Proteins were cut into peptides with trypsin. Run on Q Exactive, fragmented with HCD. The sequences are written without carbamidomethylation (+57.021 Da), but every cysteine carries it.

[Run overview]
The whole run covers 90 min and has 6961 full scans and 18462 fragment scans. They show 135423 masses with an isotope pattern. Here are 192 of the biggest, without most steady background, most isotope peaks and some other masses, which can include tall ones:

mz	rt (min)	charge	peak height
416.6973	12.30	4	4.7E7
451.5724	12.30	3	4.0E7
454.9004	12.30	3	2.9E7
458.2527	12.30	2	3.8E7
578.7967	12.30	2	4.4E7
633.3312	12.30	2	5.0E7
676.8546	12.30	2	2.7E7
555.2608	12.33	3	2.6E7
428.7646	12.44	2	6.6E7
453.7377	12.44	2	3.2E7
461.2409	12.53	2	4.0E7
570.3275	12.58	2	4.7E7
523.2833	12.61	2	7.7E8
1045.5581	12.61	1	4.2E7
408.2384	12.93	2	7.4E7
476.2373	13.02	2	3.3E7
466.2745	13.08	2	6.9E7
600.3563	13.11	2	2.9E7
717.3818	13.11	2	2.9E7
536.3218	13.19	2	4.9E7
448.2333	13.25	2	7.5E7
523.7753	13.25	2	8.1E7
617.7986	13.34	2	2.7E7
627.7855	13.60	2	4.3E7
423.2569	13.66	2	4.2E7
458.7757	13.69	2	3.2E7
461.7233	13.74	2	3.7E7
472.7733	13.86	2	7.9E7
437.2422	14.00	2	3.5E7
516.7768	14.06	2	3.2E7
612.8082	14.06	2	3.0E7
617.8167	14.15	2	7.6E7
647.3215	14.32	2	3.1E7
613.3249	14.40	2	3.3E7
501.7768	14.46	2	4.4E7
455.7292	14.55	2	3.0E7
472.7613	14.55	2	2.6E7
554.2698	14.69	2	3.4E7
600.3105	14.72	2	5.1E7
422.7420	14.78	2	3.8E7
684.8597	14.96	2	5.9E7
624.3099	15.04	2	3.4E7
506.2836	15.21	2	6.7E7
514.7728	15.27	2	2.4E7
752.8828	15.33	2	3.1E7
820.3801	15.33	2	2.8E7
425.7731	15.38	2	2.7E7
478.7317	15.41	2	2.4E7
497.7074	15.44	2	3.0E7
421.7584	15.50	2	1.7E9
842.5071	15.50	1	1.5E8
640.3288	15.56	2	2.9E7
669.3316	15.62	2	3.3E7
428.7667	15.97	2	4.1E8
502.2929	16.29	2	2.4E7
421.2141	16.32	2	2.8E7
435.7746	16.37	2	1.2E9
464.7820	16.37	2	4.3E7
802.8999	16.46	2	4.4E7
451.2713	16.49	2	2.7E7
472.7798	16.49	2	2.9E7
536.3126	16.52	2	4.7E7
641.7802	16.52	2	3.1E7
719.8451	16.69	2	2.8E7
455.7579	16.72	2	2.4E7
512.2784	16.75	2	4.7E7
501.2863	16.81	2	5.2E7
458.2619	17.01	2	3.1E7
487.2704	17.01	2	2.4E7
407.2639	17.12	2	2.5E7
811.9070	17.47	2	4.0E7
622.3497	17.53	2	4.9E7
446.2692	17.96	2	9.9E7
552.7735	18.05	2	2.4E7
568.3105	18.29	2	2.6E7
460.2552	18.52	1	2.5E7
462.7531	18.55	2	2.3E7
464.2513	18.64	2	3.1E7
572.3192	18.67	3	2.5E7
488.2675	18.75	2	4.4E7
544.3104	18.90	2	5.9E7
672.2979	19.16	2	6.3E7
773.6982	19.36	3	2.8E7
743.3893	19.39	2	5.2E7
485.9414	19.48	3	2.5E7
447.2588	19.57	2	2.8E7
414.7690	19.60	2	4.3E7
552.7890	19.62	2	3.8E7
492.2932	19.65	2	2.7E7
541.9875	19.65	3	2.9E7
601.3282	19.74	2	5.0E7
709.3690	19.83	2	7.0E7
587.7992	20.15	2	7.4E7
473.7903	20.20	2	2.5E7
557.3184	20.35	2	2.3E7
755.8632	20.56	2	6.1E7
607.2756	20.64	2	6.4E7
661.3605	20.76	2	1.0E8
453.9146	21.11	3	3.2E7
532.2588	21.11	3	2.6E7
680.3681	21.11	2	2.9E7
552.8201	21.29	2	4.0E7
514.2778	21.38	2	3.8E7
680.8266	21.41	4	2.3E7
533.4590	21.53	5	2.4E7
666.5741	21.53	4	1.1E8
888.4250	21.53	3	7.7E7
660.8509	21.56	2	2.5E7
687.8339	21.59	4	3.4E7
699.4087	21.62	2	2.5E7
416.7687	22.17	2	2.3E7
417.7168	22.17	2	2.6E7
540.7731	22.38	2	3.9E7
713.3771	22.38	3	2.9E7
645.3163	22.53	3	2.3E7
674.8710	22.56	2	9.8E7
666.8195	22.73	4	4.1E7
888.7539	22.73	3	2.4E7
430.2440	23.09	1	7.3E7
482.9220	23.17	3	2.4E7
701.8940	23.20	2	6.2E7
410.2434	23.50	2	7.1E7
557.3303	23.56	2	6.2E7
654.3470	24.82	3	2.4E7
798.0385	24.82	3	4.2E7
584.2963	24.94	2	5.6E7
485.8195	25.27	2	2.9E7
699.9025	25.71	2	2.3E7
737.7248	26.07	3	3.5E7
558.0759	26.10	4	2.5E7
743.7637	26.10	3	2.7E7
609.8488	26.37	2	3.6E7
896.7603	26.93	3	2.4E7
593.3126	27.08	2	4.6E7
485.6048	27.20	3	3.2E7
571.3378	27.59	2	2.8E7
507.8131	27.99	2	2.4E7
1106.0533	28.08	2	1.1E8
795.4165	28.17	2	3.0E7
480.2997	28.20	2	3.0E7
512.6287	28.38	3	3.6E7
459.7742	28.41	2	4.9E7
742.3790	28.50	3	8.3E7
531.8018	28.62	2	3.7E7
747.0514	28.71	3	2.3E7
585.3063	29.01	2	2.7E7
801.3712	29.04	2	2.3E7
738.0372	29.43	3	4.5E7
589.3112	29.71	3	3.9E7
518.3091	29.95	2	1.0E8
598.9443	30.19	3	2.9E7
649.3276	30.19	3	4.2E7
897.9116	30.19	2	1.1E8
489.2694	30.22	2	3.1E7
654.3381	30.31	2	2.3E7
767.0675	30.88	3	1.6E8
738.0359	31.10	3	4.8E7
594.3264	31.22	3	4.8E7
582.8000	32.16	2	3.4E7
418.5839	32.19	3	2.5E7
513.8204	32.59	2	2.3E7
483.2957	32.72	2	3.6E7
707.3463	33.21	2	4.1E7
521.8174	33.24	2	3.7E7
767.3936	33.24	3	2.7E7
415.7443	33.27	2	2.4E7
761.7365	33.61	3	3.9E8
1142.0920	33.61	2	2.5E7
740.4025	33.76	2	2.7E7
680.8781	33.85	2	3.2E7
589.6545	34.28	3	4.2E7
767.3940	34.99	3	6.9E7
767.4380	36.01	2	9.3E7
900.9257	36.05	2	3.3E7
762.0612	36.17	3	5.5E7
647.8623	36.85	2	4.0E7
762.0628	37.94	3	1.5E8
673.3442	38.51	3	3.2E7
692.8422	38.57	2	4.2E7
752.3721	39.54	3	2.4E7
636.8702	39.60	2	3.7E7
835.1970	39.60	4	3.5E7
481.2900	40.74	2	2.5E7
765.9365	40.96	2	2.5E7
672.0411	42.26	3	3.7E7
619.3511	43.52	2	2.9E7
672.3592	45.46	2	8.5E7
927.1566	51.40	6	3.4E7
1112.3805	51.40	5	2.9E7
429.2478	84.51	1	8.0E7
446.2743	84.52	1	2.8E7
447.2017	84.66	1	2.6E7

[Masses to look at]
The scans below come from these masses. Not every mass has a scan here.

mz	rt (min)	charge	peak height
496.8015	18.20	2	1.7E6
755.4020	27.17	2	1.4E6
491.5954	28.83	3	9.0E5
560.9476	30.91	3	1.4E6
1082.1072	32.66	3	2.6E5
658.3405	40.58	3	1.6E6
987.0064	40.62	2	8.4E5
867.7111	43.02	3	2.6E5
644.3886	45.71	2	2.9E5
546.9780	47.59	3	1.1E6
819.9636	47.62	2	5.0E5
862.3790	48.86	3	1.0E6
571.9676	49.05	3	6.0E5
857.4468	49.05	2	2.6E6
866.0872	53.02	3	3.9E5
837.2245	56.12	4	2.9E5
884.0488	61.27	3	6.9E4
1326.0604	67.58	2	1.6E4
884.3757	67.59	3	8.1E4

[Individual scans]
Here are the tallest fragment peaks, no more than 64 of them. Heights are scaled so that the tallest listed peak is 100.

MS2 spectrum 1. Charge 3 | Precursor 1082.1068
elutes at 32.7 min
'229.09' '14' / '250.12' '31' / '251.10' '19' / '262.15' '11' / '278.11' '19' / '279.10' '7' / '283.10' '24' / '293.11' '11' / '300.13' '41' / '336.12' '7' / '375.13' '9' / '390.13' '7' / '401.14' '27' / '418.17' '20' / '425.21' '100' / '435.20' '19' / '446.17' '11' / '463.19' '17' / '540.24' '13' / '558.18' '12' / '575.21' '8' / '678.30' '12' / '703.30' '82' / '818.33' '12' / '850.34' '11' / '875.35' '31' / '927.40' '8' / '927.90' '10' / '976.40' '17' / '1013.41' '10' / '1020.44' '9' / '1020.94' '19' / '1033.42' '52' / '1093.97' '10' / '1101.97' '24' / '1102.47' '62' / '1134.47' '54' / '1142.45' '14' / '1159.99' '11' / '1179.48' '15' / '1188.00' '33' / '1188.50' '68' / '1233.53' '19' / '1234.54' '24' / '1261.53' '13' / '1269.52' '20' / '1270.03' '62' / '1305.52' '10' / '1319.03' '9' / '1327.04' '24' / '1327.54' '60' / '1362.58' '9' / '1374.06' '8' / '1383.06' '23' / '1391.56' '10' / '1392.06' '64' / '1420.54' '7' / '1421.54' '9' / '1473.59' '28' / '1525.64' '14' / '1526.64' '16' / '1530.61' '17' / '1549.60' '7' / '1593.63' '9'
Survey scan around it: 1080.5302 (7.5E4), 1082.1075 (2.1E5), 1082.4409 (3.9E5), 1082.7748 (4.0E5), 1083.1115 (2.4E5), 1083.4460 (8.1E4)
Fragment assignments: 262.15 (y2) | 425.21 (y3) | 540.24 (y4) | 703.30 (y5) | 818.33 (y6) | 875.35 (y7) | 976.40 (y8) | 1033.42 (y9) | 1134.47 (y10) | 1233.53 (y11) | 1362.58 (y12) | 1525.64 (y13) | 927.40 (y16(2+)) | 1020.44 (y17(2+)) | 1101.97 (y18(2+)) | 1188.00 (y20(2+)) | 1269.52 (y21(2+)) | 1327.04 (y22(2+)) | 1391.56 (y23(2+)) | 300.13 (b3) | 463.19 (b4) | 1179.48 (y20-NH3(2+)) | 1383.06 (y23-NH3(2+)) | 283.10 (b3-NH3) | 446.17 (b4-NH3) | 575.21 (b5-NH3) | 435.20 (a4) | 229.09 (int NN) | 250.12 (int NY-CO) | 251.10 (int YS) | 278.11 (int NY) | 279.10 (int DY) | 293.11 (int YE) | 336.12 (int DYG) | 927.90 (y16(2+)+i) | 1020.94 (y17(2+)+i) | 1188.50 (y20(2+)+i) | 1234.54 (y11+i) | 1327.54 (y22(2+)+i) | 1526.64 (y13+i)
Match: ANNYEDYGDYWRGDYEVTGTGDYDYSR
Match probability: 0.99
Other possibilities: n/a

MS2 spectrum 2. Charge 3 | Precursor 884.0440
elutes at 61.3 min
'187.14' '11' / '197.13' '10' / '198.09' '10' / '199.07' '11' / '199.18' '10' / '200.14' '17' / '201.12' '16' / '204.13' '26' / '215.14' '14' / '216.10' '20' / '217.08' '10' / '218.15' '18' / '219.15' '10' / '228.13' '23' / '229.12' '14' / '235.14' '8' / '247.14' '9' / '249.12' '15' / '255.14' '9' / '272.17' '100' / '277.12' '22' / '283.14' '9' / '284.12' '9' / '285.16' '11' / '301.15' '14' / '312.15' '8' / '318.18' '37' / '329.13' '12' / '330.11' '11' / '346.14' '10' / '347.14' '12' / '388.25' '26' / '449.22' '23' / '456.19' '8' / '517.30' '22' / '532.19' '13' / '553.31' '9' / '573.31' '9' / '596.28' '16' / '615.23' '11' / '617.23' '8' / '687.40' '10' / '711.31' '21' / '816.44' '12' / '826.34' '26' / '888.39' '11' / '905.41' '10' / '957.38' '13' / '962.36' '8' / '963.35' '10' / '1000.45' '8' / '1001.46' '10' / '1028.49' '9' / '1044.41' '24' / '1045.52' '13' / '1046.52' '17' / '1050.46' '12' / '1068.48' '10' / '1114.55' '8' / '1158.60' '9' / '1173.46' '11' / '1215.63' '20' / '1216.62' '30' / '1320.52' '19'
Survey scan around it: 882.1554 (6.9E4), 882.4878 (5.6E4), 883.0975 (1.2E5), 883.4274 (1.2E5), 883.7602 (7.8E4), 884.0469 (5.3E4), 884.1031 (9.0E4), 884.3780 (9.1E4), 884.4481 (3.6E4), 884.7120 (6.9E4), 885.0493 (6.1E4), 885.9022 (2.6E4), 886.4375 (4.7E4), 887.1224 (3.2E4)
Fragment assignments: 204.13 (y2) | 318.18 (y3) | 449.22 (y4) | 596.28 (y5) | 711.31 (y6) | 826.34 (y7) | 957.38 (y8) | 1044.41 (y9) | 1173.46 (y10) | 1320.52 (y11) | 905.41 (b11) | 1068.48 (b12) | 301.15 (y3-NH3) | 888.39 (b11-NH3) | 1050.46 (b12-H2O)
Match: ATNGFGAASAGYYVFESMDDFMNGK
Match probability: 0.99
Other possibilities: n/a
Probable co-eluting peptide: QSMPGMMDTILNLGLNDEAVEGLAK [z=3] - 216.10 (b2) | 218.15 (y2) | 347.14 (b3) | 388.25 (y4) | 517.30 (y5) | 687.40 (y7) | 816.44 (y8) | 1045.52 (y10) | 1158.60 (y11) | 1215.63 (y12)

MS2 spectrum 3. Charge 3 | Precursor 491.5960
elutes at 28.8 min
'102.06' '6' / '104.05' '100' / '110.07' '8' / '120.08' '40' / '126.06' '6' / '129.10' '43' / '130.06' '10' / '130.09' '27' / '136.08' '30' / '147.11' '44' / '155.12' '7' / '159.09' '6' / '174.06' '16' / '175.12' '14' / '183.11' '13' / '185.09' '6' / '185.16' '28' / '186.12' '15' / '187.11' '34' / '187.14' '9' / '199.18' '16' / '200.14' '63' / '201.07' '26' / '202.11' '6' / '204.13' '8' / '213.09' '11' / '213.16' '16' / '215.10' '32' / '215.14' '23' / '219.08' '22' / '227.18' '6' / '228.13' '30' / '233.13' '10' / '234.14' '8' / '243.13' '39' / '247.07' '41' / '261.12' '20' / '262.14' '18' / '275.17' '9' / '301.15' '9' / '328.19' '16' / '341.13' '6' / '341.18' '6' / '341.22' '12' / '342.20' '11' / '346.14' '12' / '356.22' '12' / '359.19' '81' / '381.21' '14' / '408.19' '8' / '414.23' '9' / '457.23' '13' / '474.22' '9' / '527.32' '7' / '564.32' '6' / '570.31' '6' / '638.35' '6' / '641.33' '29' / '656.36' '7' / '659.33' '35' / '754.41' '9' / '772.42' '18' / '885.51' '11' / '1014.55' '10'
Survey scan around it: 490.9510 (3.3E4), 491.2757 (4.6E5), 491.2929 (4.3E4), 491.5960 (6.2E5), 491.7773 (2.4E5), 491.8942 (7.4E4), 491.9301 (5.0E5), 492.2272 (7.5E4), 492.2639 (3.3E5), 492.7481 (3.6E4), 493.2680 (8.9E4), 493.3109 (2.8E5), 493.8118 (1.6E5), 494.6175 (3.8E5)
Fragment assignments: 147.11 (y1) | 262.14 (y2) | 359.19 (y3) | 474.22 (y4) | 659.33 (y6) | 772.42 (y7) | 885.51 (y8) | 1014.55 (y9) | 564.32 (y10(2+)) | 247.07 (b2) | 346.14 (b3) | 129.10 (y1-H2O) | 130.09 (y1-NH3) | 341.18 (y3-H2O) | 641.33 (y6-H2O) | 754.41 (y7-H2O) | 219.08 (a2) | 301.15 (int GKD) | 328.19 (int DVI) | 342.20 (int VIE) | 356.22 (int IEL) | 414.23 (int IGKD) | 457.23 (int DVIE) | 102.06 (immonium E) | 104.05 (immonium M)
Match: MDVIELIGKDPDK
Match probability: 0.99
Other possibilities: n/a

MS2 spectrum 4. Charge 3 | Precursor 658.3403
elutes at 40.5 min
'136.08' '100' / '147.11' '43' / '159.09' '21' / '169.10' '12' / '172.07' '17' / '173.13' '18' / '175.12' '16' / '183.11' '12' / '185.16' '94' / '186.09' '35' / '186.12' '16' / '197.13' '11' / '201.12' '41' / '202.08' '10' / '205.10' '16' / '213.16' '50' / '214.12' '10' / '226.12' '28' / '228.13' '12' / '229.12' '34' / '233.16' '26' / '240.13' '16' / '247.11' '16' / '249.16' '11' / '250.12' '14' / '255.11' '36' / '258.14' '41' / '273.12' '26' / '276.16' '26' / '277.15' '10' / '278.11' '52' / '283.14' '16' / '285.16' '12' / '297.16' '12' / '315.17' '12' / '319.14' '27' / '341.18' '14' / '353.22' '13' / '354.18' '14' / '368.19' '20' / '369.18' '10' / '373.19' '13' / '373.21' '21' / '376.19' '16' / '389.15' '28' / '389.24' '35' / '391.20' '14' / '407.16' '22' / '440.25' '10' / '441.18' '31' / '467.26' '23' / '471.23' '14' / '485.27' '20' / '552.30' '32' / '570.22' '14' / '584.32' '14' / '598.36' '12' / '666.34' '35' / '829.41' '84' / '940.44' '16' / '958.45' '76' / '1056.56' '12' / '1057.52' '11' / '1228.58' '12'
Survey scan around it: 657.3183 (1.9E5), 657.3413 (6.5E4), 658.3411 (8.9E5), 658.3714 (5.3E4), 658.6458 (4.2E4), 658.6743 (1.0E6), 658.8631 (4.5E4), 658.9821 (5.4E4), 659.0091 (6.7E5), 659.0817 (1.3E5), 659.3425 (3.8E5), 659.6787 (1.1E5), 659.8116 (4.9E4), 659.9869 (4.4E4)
Fragment assignments: 147.11 (y1) | 276.16 (y2) | 389.24 (y3) | 552.30 (y4) | 666.34 (y5) | 829.41 (y6) | 958.45 (y7) | 1057.52 (y8) | 1228.58 (y10) | 213.16 (b2) | 485.27 (b5) | 598.36 (b6) | 258.14 (y2-H2O) | 940.44 (y7-H2O) | 467.26 (b5-H2O) | 185.16 (a2) | 172.07 (int GN) | 173.13 (int SI-CO) | 183.11 (int SI-H2O) | 186.09 (int AN) | 186.12 (int NV-CO) | 201.12 (int SI) | 202.08 (int NS) | 205.10 (int FG) | 214.12 (int NV) | 229.12 (int VE) | 249.16 (int YL-CO) | 250.12 (int YN-CO) | 255.11 (int ANS-H2O) | 273.12 (int ANS) | 277.15 (int YL) | 278.11 (int YN) | 285.16 (int VAN) | 297.16 (int NSI-H2O) | 315.17 (int NSI) | 319.14 (int FGN) | 389.15 (int EYN-H2O) | 391.20 (int NYL) | 407.16 (int EYN) | 441.18 (int YNY) | 570.22 (int EYNY) | 136.08 (immonium Y)
Match: IVANSIFGNVEYNYLEK
Match probability: 0.99
Other possibilities: n/a

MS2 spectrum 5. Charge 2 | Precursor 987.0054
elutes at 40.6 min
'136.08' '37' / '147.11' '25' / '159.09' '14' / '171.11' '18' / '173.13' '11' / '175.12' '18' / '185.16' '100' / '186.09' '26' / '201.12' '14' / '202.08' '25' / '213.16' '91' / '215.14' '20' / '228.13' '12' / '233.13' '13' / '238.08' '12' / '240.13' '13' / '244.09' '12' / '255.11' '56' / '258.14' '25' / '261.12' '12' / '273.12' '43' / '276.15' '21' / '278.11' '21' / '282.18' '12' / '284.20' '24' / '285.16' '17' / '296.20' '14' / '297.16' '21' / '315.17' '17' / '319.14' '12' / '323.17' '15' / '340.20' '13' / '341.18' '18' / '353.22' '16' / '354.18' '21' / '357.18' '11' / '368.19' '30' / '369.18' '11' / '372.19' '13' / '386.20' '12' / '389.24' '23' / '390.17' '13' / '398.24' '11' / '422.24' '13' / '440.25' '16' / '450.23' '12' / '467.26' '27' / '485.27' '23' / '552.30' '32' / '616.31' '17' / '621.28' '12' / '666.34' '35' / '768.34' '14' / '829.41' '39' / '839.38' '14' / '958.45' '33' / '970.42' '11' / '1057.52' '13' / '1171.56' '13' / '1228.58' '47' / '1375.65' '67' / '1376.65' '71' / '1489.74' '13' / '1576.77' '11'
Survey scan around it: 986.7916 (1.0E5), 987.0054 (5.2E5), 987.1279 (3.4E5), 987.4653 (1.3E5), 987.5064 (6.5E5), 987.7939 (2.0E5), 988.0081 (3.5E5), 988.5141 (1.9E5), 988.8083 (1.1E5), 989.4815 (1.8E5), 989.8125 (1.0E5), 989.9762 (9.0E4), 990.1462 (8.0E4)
The same neutral mass as scan 4, in a different charge state and at about the same time. The peaks in common include that scan's y2, y3, y4, y5, y6, y7, y8 and y10.
Fragment assignments: 147.11 (y1) | 276.15 (y2) | 389.24 (y3) | 552.30 (y4) | 666.34 (y5) | 829.41 (y6) | 958.45 (y7) | 1057.52 (y8) | 1171.56 (y9) | 1228.58 (y10) | 1375.65 (y11) | 213.16 (b2) | 284.20 (b3) | 398.24 (b4) | 485.27 (b5) | 258.14 (y2-H2O) | 467.26 (b5-H2O) | 185.16 (a2) | 171.11 (int VA) | 173.13 (int SI-CO) | 186.09 (int AN) | 201.12 (int SI) | 202.08 (int NS) | 255.11 (int ANS-H2O) | 273.12 (int ANS) | 278.11 (int YN) | 285.16 (int VAN) | 297.16 (int NSI-H2O) | 315.17 (int NSI) | 319.14 (int FGN) | 372.19 (int VANS) | 386.20 (int ANSI) | 136.08 (immonium Y) | 1376.65 (y11+i)
Match: IVANSIFGNVEYNYLEK
Match probability: 0.99
Other possibilities: n/a

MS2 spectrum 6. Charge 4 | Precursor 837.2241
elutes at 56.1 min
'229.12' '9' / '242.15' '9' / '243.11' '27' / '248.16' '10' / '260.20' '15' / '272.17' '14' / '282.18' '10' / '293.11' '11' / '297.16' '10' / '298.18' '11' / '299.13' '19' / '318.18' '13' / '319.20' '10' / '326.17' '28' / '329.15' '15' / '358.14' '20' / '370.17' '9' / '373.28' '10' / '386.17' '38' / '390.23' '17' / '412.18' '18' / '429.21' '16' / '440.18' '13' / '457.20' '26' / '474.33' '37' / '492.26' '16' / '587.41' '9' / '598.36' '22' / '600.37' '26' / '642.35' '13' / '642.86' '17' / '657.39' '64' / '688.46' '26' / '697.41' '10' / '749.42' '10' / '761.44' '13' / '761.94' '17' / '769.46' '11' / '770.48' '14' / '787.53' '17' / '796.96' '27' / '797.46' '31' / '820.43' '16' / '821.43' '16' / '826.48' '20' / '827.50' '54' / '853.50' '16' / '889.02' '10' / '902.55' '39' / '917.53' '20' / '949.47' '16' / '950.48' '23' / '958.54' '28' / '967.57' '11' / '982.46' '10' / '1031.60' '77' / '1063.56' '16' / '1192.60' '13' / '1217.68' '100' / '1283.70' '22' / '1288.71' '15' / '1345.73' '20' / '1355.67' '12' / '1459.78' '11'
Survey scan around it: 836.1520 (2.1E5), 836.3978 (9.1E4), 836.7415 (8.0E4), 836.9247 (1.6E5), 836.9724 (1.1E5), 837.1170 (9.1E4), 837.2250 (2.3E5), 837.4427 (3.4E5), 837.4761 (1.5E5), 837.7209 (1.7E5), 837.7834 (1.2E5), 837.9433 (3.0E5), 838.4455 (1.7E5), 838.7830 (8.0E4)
Fragment assignments: 248.16 (y2) | 319.20 (y3) | 390.23 (y4) | 600.37 (y6) | 657.39 (y7) | 770.48 (y8) | 827.50 (y9) | 958.54 (y10) | 1283.70 (y13) | 642.35 (y13(2+)) | 820.43 (y17(2+)) | 598.36 (b6) | 697.41 (b13(2+)) | 761.44 (b15(2+)) | 796.96 (b16(2+)) | 853.50 (b17(2+)) | 889.02 (b18(2+)) | 917.53 (b19(2+)) | 1031.60 (b21(2+)) | 242.15 (int GAL) | 282.18 (int PLA) | 326.17 (int VEP) | 642.86 (y13(2+)+i) | 761.94 (b15(2+)+i) | 797.46 (b16(2+)+i)
Match: AKELGVKPLATWVAGALAGVEPEVMGLGPIAATK picked at isotope +1
Match probability: 0.90
Other possibilities: n/a

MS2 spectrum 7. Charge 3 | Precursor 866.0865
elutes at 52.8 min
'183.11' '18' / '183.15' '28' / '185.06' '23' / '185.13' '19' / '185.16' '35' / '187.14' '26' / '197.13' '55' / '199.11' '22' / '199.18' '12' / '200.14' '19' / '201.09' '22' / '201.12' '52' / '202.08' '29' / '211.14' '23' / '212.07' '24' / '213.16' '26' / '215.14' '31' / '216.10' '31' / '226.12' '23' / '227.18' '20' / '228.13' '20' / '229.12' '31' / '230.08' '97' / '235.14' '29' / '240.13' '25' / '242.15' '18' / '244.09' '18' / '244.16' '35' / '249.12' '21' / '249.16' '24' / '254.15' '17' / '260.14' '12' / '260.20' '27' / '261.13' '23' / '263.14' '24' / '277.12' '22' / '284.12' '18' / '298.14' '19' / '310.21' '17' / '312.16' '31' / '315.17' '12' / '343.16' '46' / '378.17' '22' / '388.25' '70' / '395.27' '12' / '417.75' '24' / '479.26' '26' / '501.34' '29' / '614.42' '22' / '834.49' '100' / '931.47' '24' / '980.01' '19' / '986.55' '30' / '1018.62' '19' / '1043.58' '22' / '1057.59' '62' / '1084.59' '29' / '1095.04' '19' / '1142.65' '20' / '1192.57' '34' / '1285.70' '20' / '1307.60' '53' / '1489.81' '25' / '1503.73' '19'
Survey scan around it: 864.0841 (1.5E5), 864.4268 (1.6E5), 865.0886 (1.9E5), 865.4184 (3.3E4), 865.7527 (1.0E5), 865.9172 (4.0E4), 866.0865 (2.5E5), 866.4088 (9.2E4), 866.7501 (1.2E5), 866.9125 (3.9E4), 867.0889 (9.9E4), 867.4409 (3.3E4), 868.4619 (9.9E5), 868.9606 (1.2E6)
Fragment assignments: 260.20 (y2) | 388.25 (y4) | 501.34 (y5) | 614.42 (y6) | 986.55 (y9) | 1057.59 (y10) | 1285.70 (y12) | 980.01 (y18(2+))
Match: EN[Deamidated]IM[Oxidation]MVEGEMKEVAEQDLIGALK picked at isotope +2
Match probability: 0.35
Other possibilities: ENIMM[Oxidation]VEGEMKEVAEQDLIGALK picked at isotope +3 (confidence 0.20); ENIM[Oxidation]MVEGEMKEVAEQDLIGALK picked at isotope +3 (confidence 0.20); DNIM[Oxidation]MVEGEMKEVSEQDLIGALK picked at isotope +1 (confidence 0.10)

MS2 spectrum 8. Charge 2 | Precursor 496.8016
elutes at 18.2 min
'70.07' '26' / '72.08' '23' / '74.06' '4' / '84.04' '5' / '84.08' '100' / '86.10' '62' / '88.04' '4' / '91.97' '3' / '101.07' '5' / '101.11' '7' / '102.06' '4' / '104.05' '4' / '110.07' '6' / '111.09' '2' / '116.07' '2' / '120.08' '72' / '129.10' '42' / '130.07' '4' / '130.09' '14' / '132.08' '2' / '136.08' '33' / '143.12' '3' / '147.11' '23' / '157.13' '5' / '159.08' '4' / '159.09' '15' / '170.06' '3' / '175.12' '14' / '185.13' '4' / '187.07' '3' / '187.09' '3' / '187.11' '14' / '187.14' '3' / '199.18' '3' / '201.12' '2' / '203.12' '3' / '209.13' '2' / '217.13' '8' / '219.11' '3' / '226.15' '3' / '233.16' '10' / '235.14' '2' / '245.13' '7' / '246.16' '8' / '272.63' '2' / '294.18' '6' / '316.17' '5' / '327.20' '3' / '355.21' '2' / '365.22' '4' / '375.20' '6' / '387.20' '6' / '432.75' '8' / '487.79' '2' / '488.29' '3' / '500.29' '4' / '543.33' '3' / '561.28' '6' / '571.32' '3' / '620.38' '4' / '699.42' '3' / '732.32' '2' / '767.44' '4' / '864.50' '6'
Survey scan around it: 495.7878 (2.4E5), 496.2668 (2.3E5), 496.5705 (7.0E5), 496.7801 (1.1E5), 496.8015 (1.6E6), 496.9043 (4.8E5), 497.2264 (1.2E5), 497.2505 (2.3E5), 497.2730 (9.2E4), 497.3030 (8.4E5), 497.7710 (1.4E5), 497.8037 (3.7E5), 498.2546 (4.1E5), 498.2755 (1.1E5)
Fragment assignments: 147.11 (y1) | 294.18 (y2) | 365.22 (y3) | 620.38 (y6) | 767.44 (y7) | 864.50 (y8) | 432.75 (y8(2+)) | 226.15 (b2) | 699.42 (b7) | 129.10 (y1-H2O) | 130.09 (y1-NH3) | 209.13 (b2-NH3) | 355.21 (b3-H2O) | 101.11 (a1) | 487.79 (parent-H2O(2+)) | 488.29 (parent-NH3(2+)) | 316.17 (int PFA) | 327.20 (int AALA) | 387.20 (int PFAA) | 500.29 (int PFAAL) | 571.32 (int PFAALA) | 70.07 (immonium P) | 84.08 (immonium K-NH3) | 86.10 (immonium L/I) | 120.08 (immonium F)
Match: KPFAALAFK
Match probability: 0.99
Other possibilities: n/a

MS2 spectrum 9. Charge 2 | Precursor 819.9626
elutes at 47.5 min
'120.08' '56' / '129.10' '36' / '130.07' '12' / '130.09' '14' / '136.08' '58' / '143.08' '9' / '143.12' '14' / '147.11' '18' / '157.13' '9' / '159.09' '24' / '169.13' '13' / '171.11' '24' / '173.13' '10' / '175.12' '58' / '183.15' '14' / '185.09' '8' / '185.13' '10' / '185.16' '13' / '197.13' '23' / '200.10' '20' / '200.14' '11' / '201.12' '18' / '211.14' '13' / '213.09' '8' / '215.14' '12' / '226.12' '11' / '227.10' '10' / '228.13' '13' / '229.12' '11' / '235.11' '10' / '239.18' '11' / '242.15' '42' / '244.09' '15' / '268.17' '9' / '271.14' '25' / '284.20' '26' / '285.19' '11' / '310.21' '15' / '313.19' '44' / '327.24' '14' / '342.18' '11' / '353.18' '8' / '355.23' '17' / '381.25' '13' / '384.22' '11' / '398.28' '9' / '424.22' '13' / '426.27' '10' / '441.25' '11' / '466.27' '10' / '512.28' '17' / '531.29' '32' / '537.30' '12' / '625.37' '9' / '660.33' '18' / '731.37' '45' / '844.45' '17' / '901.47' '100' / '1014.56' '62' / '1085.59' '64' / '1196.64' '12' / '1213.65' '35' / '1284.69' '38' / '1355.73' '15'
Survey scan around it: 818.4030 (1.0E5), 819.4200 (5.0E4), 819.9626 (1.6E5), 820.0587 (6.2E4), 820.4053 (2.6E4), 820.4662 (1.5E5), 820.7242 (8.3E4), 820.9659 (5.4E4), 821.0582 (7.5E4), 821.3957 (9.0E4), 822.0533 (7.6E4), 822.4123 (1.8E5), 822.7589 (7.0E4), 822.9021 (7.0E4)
Fragment assignments: 175.12 (y1) | 531.29 (y5) | 660.33 (y6) | 731.37 (y7) | 844.45 (y8) | 901.47 (y9) | 1014.56 (y10) | 1085.59 (y11) | 1213.65 (y12) | 1284.69 (y13) | 1355.73 (y14) | 171.11 (b2) | 284.20 (b3) | 355.23 (b4) | 426.27 (b5) | 625.37 (b7) | 537.30 (b6-NH3) | 143.12 (a2) | 327.24 (a4) | 398.28 (a5) | 143.08 (int AA) | 157.13 (int IA-CO) | 185.13 (int IA) | 200.10 (int AQ) | 201.12 (int LD-CO) | 229.12 (int LD) | 242.15 (int GIA) | 271.14 (int AAQ) | 313.19 (int QAL) | 342.18 (int AAQA) | 384.22 (int IAAQ)
Match: IGIAAQALGIAEGALDR
Match probability: 0.85
Other possibilities: IGIAAQALGLAEGALDR (confidence 0.10)
I/L variants: identical fragment masses.

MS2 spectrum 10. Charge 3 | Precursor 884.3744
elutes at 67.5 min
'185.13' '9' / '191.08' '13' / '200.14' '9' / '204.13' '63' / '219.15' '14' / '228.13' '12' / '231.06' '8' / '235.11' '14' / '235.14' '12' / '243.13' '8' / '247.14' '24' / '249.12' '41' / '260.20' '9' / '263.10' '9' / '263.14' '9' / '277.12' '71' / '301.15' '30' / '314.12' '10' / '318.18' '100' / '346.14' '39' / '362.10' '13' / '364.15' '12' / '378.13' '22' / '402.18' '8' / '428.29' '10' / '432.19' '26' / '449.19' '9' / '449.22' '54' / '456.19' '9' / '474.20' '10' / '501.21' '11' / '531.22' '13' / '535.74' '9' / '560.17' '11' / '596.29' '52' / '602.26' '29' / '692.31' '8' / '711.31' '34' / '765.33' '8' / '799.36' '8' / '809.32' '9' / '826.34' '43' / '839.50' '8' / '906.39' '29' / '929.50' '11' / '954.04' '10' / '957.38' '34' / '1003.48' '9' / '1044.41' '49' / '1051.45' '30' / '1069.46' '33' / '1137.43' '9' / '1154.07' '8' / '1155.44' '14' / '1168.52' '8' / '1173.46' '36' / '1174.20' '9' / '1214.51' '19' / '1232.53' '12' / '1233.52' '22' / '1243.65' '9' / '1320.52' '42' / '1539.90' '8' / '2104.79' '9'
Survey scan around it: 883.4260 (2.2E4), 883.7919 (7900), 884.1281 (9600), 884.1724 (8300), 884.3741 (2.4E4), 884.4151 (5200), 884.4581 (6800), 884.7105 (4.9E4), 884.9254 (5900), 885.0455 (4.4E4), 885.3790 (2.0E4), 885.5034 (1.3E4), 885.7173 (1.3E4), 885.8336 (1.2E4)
Compared with scan 2, the neutral mass is about 0.99 Da heavier. The peaks in common include that scan's y4, y5, y6, y7, y8, y9, y10 and y11. Moved by the same mass: that scan's b11 to 906.39, b12 to 1069.46.
Fragment assignments: 204.13 (y2) | 318.18 (y3) | 449.22 (y4) | 596.29 (y5) | 711.31 (y6) | 826.34 (y7) | 957.38 (y8) | 1044.41 (y9) | 1173.46 (y10) | 1320.52 (y11) | 906.39 (b11) | 1069.46 (b12) | 1232.53 (b13) | 301.15 (y3-NH3) | 432.19 (y4-NH3) | 809.32 (y7-NH3) | 1155.44 (y10-H2O) | 474.20 (b5-H2O) | 531.22 (b6-H2O) | 602.26 (b7-H2O) | 1051.45 (b12-H2O) | 1214.51 (b13-H2O) | 219.15 (int VF-CO) | 231.06 (int DD) | 235.11 (int DF-CO) | 235.14 (int YV-CO) | 247.14 (int VF) | 249.12 (int FE-CO) | 263.10 (int DF) | 263.14 (int YV) | 277.12 (int FE) | 346.14 (int FES-H2O) | 362.10 (int MDD) | 364.15 (int FES) | 378.13 (int DDF)
Match: ATN[Deamidated]GFGAASAGYYVFESMDDFMNGK
Match probability: 0.90
Other possibilities: n/a

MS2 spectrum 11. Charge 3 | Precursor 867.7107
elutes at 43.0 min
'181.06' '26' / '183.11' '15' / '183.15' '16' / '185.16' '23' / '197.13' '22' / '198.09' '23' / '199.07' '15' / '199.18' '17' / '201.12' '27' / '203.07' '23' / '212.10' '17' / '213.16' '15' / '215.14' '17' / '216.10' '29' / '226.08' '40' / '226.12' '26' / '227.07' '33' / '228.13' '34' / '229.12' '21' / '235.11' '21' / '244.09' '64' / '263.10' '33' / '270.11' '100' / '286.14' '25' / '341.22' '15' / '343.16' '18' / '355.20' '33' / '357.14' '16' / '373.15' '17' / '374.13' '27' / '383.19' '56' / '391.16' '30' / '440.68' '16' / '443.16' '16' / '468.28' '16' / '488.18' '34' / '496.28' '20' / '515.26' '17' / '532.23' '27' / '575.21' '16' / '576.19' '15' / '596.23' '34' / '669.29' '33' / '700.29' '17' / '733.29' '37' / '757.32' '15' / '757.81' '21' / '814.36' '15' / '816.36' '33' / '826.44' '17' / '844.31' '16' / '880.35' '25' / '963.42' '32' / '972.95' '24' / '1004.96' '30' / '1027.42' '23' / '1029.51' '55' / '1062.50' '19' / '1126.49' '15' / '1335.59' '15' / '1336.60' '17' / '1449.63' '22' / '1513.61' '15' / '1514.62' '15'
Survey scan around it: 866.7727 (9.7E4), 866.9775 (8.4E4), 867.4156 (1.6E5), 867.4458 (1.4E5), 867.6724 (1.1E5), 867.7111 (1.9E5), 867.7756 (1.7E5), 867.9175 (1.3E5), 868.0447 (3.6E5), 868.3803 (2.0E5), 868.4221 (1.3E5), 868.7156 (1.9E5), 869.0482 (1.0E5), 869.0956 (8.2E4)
Fragment assignments: 596.23 (y4) | 733.29 (y5) | 880.35 (y6) | 440.68 (y6(2+)) | 1027.42 (y7) | 1126.49 (y8) | 700.29 (y11(2+)) | 757.32 (y12(2+)) | 1004.96 (y17(2+)) | 244.09 (b2) | 391.16 (b3) | 532.23 (y4-CH4SO) | 669.29 (y5-CH4SO) | 816.36 (y6-CH4SO) | 963.42 (y7-CH4SO) | 1062.50 (y8-CH4SO) | 1335.59 (y11-CH4SO) | 1449.63 (y12-CH4SO) | 972.95 (y17-CH4SO(2+)) | 226.08 (b2-H2O) | 227.07 (b2-NH3) | 373.15 (b3-H2O) | 374.13 (b3-NH3) | 488.18 (b4-H2O) | 575.21 (b5-H2O) | 576.19 (b5-NH3) | 844.31 (b8-H2O) | 216.10 (a2) | 270.11 (int PGD) | 286.14 (int GDL) | 341.22 (int LIN) | 357.14 (int DSPG) | 383.19 (int PGDL) | 496.28 (int PGDLI) | 757.81 (y12(2+)+i) | 1336.60 (y11-CH4SO+i)
Match: QDFDSPGDLINGTDVFFHNM[Oxidation]CR
Match probability: 0.90
Other possibilities: n/a

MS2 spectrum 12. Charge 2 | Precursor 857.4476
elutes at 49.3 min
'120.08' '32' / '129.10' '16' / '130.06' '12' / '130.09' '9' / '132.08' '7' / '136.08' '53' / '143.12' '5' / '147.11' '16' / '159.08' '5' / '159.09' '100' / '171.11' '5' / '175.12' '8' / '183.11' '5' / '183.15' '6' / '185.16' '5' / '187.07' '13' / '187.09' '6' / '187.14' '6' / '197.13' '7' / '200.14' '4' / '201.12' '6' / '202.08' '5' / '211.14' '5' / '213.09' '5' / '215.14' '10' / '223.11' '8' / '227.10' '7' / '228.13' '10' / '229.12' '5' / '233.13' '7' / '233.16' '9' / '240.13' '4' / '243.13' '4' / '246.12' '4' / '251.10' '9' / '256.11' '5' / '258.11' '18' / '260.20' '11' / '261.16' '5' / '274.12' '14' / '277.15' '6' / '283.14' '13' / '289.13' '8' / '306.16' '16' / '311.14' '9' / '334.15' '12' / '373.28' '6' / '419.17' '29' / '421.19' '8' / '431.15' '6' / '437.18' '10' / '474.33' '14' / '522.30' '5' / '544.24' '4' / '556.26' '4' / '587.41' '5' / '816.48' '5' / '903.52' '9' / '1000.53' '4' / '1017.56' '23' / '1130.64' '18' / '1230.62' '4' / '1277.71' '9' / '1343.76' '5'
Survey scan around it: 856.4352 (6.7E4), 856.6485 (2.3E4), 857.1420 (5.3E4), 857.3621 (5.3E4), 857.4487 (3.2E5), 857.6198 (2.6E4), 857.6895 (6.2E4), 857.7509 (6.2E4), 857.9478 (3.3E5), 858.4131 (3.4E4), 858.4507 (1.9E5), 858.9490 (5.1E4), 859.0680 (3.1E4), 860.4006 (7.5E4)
Fragment assignments: 147.11 (y1) | 260.20 (y2) | 373.28 (y3) | 474.33 (y4) | 587.41 (y5) | 816.48 (y7) | 903.52 (y8) | 1017.56 (y9) | 1130.64 (y10) | 1277.71 (y11) | 251.10 (b2) | 437.18 (b3) | 129.10 (y1-H2O) | 130.09 (y1-NH3) | 1000.53 (y9-NH3) | 419.17 (b3-H2O) | 223.11 (a2) | 187.14 (int IT-CO) | 197.13 (int IT-H2O) | 200.14 (int IN-CO) | 201.12 (int DI-CO) | 202.08 (int NS) | 215.14 (int IT) | 228.13 (int IN) | 229.12 (int DI) | 233.16 (int FI-CO) | 246.12 (int SW-CO) | 256.11 (int SW-H2O) | 261.16 (int FI) | 274.12 (int SW) | 306.16 (int WF-CO) | 334.15 (int WF) | 421.19 (int SWF) | 431.15 (int NSND) | 120.08 (immonium F) | 136.08 (immonium Y) | 159.09 (immonium W)
Match: YSWFINSNDITLLK
Match probability: 0.99
Other possibilities: n/a

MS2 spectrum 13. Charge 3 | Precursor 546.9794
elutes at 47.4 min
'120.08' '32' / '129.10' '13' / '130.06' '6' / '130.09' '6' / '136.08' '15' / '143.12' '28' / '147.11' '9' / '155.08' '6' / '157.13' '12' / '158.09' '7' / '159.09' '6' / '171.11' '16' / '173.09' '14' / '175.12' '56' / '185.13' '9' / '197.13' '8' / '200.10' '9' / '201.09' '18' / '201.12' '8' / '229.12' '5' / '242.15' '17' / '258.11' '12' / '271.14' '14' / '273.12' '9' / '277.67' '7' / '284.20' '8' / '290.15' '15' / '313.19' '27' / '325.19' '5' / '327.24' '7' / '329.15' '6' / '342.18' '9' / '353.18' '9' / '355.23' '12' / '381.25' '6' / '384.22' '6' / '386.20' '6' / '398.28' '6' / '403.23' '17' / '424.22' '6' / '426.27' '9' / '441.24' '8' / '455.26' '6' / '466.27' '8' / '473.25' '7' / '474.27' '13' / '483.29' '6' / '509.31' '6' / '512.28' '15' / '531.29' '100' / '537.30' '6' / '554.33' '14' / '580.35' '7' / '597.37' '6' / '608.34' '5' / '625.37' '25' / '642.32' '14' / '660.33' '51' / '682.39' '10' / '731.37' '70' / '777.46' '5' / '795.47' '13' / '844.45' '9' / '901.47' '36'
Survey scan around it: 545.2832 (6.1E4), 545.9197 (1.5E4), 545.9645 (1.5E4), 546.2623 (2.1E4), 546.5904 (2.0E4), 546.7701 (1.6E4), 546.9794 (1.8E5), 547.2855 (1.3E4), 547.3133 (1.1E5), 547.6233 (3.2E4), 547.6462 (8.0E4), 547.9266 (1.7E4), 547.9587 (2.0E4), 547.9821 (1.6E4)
The same neutral mass as scan 9, in a different charge state and at about the same time. Shared peaks include that scan's b5, b7, y1, y5, y6, y7, y8 and y9.
Fragment assignments: 175.12 (y1) | 290.15 (y2) | 403.23 (y3) | 474.27 (y4) | 531.29 (y5) | 660.33 (y6) | 731.37 (y7) | 844.45 (y8) | 901.47 (y9) | 171.11 (b2) | 284.20 (b3) | 355.23 (b4) | 426.27 (b5) | 554.33 (b6) | 625.37 (b7) | 795.47 (b9) | 158.09 (y1-NH3) | 273.12 (y2-NH3) | 386.20 (y3-NH3) | 642.32 (y6-H2O) | 537.30 (b6-NH3) | 608.34 (b7-NH3) | 777.46 (b9-H2O) | 143.12 (a2) | 327.24 (a4) | 398.28 (a5) | 597.37 (a7) | 157.13 (int IA-CO) | 173.09 (int AE-CO) | 185.13 (int IA) | 200.10 (int AQ) | 201.09 (int AE) | 201.12 (int LD-CO) | 229.12 (int LD) | 242.15 (int GIA) | 258.11 (int AEG) | 271.14 (int AAQ) | 313.19 (int QAL) | 329.15 (int AEGA) | 342.18 (int AAQA) | 384.22 (int IAAQ)
Match: IGIAAQALGIAEGALDR
Match probability: 0.85
Other possibilities: IGIAAQALGLAEGALDR (confidence 0.10)
I/L variants: identical fragment masses.

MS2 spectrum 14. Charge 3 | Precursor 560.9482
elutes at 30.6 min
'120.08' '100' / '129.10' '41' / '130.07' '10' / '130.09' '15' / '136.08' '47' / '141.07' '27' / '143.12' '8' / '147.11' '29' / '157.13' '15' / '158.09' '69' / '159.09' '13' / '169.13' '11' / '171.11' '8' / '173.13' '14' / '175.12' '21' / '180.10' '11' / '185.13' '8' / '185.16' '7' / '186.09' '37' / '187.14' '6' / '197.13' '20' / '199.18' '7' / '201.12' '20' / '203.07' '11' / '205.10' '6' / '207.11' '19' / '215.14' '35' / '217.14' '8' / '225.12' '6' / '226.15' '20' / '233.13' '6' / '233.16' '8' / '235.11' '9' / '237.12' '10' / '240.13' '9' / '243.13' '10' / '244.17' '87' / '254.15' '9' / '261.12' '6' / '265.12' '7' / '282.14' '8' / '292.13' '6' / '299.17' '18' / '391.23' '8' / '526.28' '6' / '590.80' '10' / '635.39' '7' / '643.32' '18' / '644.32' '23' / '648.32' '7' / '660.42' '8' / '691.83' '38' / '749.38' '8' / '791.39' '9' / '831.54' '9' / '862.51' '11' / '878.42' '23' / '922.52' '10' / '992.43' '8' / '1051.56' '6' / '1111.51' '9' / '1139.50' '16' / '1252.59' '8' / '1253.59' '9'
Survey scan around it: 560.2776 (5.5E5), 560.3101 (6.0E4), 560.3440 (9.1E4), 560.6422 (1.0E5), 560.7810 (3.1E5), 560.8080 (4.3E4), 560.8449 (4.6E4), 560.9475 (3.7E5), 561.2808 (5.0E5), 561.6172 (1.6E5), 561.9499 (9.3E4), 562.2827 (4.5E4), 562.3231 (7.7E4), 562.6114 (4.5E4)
Fragment assignments: 147.11 (y1) | 244.17 (y2) | 391.23 (y3) | 660.42 (y5) | 922.52 (y7) | 1051.56 (y8) | 526.28 (y8(2+)) | 590.80 (y9(2+)) | 648.32 (y10(2+)) | 691.83 (y11(2+)) | 186.09 (b2) | 299.17 (b3) | 129.10 (y1-H2O) | 130.09 (y1-NH3) | 226.15 (y2-H2O) | 282.14 (b3-NH3) | 158.09 (a2) | 157.13 (int AL-CO) | 173.13 (int LS-CO) | 185.13 (int AL) | 201.12 (int LS) | 203.07 (int SD) | 120.08 (immonium F)
Match: NALSDEEFDRLFPK
Match probability: 0.99
Other possibilities: n/a

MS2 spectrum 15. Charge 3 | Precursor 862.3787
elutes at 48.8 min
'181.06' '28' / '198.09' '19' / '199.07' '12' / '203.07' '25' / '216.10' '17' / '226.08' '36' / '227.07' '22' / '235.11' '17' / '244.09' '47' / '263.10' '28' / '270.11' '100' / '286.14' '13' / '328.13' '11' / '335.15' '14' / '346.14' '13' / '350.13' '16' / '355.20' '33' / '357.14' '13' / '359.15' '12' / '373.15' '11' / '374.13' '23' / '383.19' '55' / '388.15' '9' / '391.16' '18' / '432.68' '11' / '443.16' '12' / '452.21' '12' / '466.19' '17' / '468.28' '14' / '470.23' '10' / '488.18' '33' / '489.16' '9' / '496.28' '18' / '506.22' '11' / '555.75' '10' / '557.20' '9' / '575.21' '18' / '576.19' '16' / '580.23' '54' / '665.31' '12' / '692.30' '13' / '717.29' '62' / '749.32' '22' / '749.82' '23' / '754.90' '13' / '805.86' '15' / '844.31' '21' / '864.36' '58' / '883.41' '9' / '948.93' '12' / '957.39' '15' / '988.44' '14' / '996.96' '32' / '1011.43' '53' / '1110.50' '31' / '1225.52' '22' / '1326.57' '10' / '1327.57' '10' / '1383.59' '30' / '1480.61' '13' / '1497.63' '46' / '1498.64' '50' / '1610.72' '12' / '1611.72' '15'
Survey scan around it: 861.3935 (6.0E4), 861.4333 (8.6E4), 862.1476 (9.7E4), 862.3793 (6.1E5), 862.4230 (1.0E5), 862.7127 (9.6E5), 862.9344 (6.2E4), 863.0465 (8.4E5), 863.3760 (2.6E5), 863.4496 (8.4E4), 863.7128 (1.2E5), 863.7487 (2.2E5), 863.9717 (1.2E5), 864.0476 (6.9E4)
Relative to scan 11, the neutral mass is about 16.00 Da lighter. The peaks in common include scan 11's b2 and b3. Moved by the same mass, divided by the ion's charge: scan 11's y4 to 580.23, y5 to 717.29, y6 to 864.36, y6(2+) to 432.68, y7 to 1011.43.
Fragment assignments: 335.15 (y2) | 466.19 (y3) | 580.23 (y4) | 717.29 (y5) | 359.15 (y5(2+)) | 864.36 (y6) | 432.68 (y6(2+)) | 1011.43 (y7) | 506.22 (y7(2+)) | 1110.50 (y8) | 555.75 (y8(2+)) | 1225.52 (y9) | 1326.57 (y10) | 1383.59 (y11) | 692.30 (y11(2+)) | 1497.63 (y12) | 749.32 (y12(2+)) | 1610.72 (y13) | 805.86 (y13(2+)) | 996.96 (y17(2+)) | 244.09 (b2) | 391.16 (b3) | 1480.61 (y12-NH3) | 988.44 (y17-NH3(2+)) | 226.08 (b2-H2O) | 227.07 (b2-NH3) | 373.15 (b3-H2O) | 374.13 (b3-NH3) | 488.18 (b4-H2O) | 489.16 (b4-NH3) | 575.21 (b5-H2O) | 576.19 (b5-NH3) | 844.31 (b8-H2O) | 957.39 (b9-H2O) | 216.10 (a2) | 203.07 (int DS) | 235.11 (int DF-CO) | 263.10 (int DF) | 270.11 (int PGD) | 286.14 (int GDL) | 350.13 (int FDS) | 357.14 (int DSPG) | 383.19 (int PGDL) | 388.15 (int NGTD) | 496.28 (int PGDLI) | 749.82 (y12(2+)+i) | 1327.57 (y10+i) | 1498.64 (y12+i) | 1611.72 (y13+i)
Match: QDFDSPGDLINGTDVFFHNMCR
Match probability: 0.99
Other possibilities: n/a

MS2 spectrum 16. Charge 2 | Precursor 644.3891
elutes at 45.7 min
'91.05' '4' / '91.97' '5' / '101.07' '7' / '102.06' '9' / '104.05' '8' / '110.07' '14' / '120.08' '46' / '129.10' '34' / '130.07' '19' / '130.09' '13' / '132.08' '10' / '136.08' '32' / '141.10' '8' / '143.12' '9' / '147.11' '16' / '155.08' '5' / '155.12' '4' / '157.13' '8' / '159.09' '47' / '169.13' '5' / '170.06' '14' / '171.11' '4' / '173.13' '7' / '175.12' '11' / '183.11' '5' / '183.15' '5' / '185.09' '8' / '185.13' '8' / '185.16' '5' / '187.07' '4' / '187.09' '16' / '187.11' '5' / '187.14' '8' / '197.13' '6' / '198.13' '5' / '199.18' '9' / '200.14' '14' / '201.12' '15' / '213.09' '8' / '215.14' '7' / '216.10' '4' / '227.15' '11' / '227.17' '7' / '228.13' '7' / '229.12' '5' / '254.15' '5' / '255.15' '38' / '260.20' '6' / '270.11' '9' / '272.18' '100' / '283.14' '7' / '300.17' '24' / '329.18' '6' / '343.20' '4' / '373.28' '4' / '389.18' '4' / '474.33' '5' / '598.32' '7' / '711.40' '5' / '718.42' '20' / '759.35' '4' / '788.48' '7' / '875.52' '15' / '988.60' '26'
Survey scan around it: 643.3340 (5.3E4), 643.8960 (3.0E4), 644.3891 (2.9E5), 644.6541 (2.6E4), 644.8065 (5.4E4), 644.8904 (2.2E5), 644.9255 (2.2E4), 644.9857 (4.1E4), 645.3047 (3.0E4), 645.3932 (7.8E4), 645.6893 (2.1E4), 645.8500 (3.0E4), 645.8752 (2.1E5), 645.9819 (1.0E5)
Fragment assignments: 147.11 (y1) | 260.20 (y2) | 373.28 (y3) | 474.33 (y4) | 788.48 (y7) | 875.52 (y8) | 988.60 (y9) | 300.17 (b2) | 129.10 (y1-H2O) | 130.09 (y1-NH3) | 272.18 (a2) | 329.18 (int LNT) | 159.09 (immonium W)
Match: WILSSLNTLIK
Match probability: 0.99
Other possibilities: n/a

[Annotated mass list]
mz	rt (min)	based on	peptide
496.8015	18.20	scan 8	KPFAALAFK
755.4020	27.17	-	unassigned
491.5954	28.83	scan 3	MDVIELIGKDPDK
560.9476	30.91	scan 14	NALSDEEFDRLFPK
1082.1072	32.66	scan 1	ANNYEDYGDYWRGDYEVTGTGDYDYSR
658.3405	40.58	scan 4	IVANSIFGNVEYNYLEK
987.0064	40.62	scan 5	IVANSIFGNVEYNYLEK
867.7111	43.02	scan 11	QDFDSPGDLINGTDVFFHNM[Oxidation]CR
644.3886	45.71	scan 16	WILSSLNTLIK
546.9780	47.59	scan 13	IGIAAQALGIAEGALDR
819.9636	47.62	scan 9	IGIAAQALGIAEGALDR
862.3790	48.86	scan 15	QDFDSPGDLINGTDVFFHNMCR
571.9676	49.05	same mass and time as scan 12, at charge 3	YSWFINSNDITLLK
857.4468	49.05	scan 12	YSWFINSNDITLLK
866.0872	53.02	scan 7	EN[Deamidated]IM[Oxidation]MVEGEMKEVAEQDLIGALK picked at isotope +2 (only a guess)
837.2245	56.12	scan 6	AKELGVKPLATWVAGALAGVEPEVMGLGPIAATK picked at isotope +1
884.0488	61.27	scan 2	ATNGFGAASAGYYVFESMDDFMNGK
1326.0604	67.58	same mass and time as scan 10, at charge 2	ATN[Deamidated]GFGAASAGYYVFESMDDFMNGK
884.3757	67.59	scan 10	ATN[Deamidated]GFGAASAGYYVFESMDDFMNGK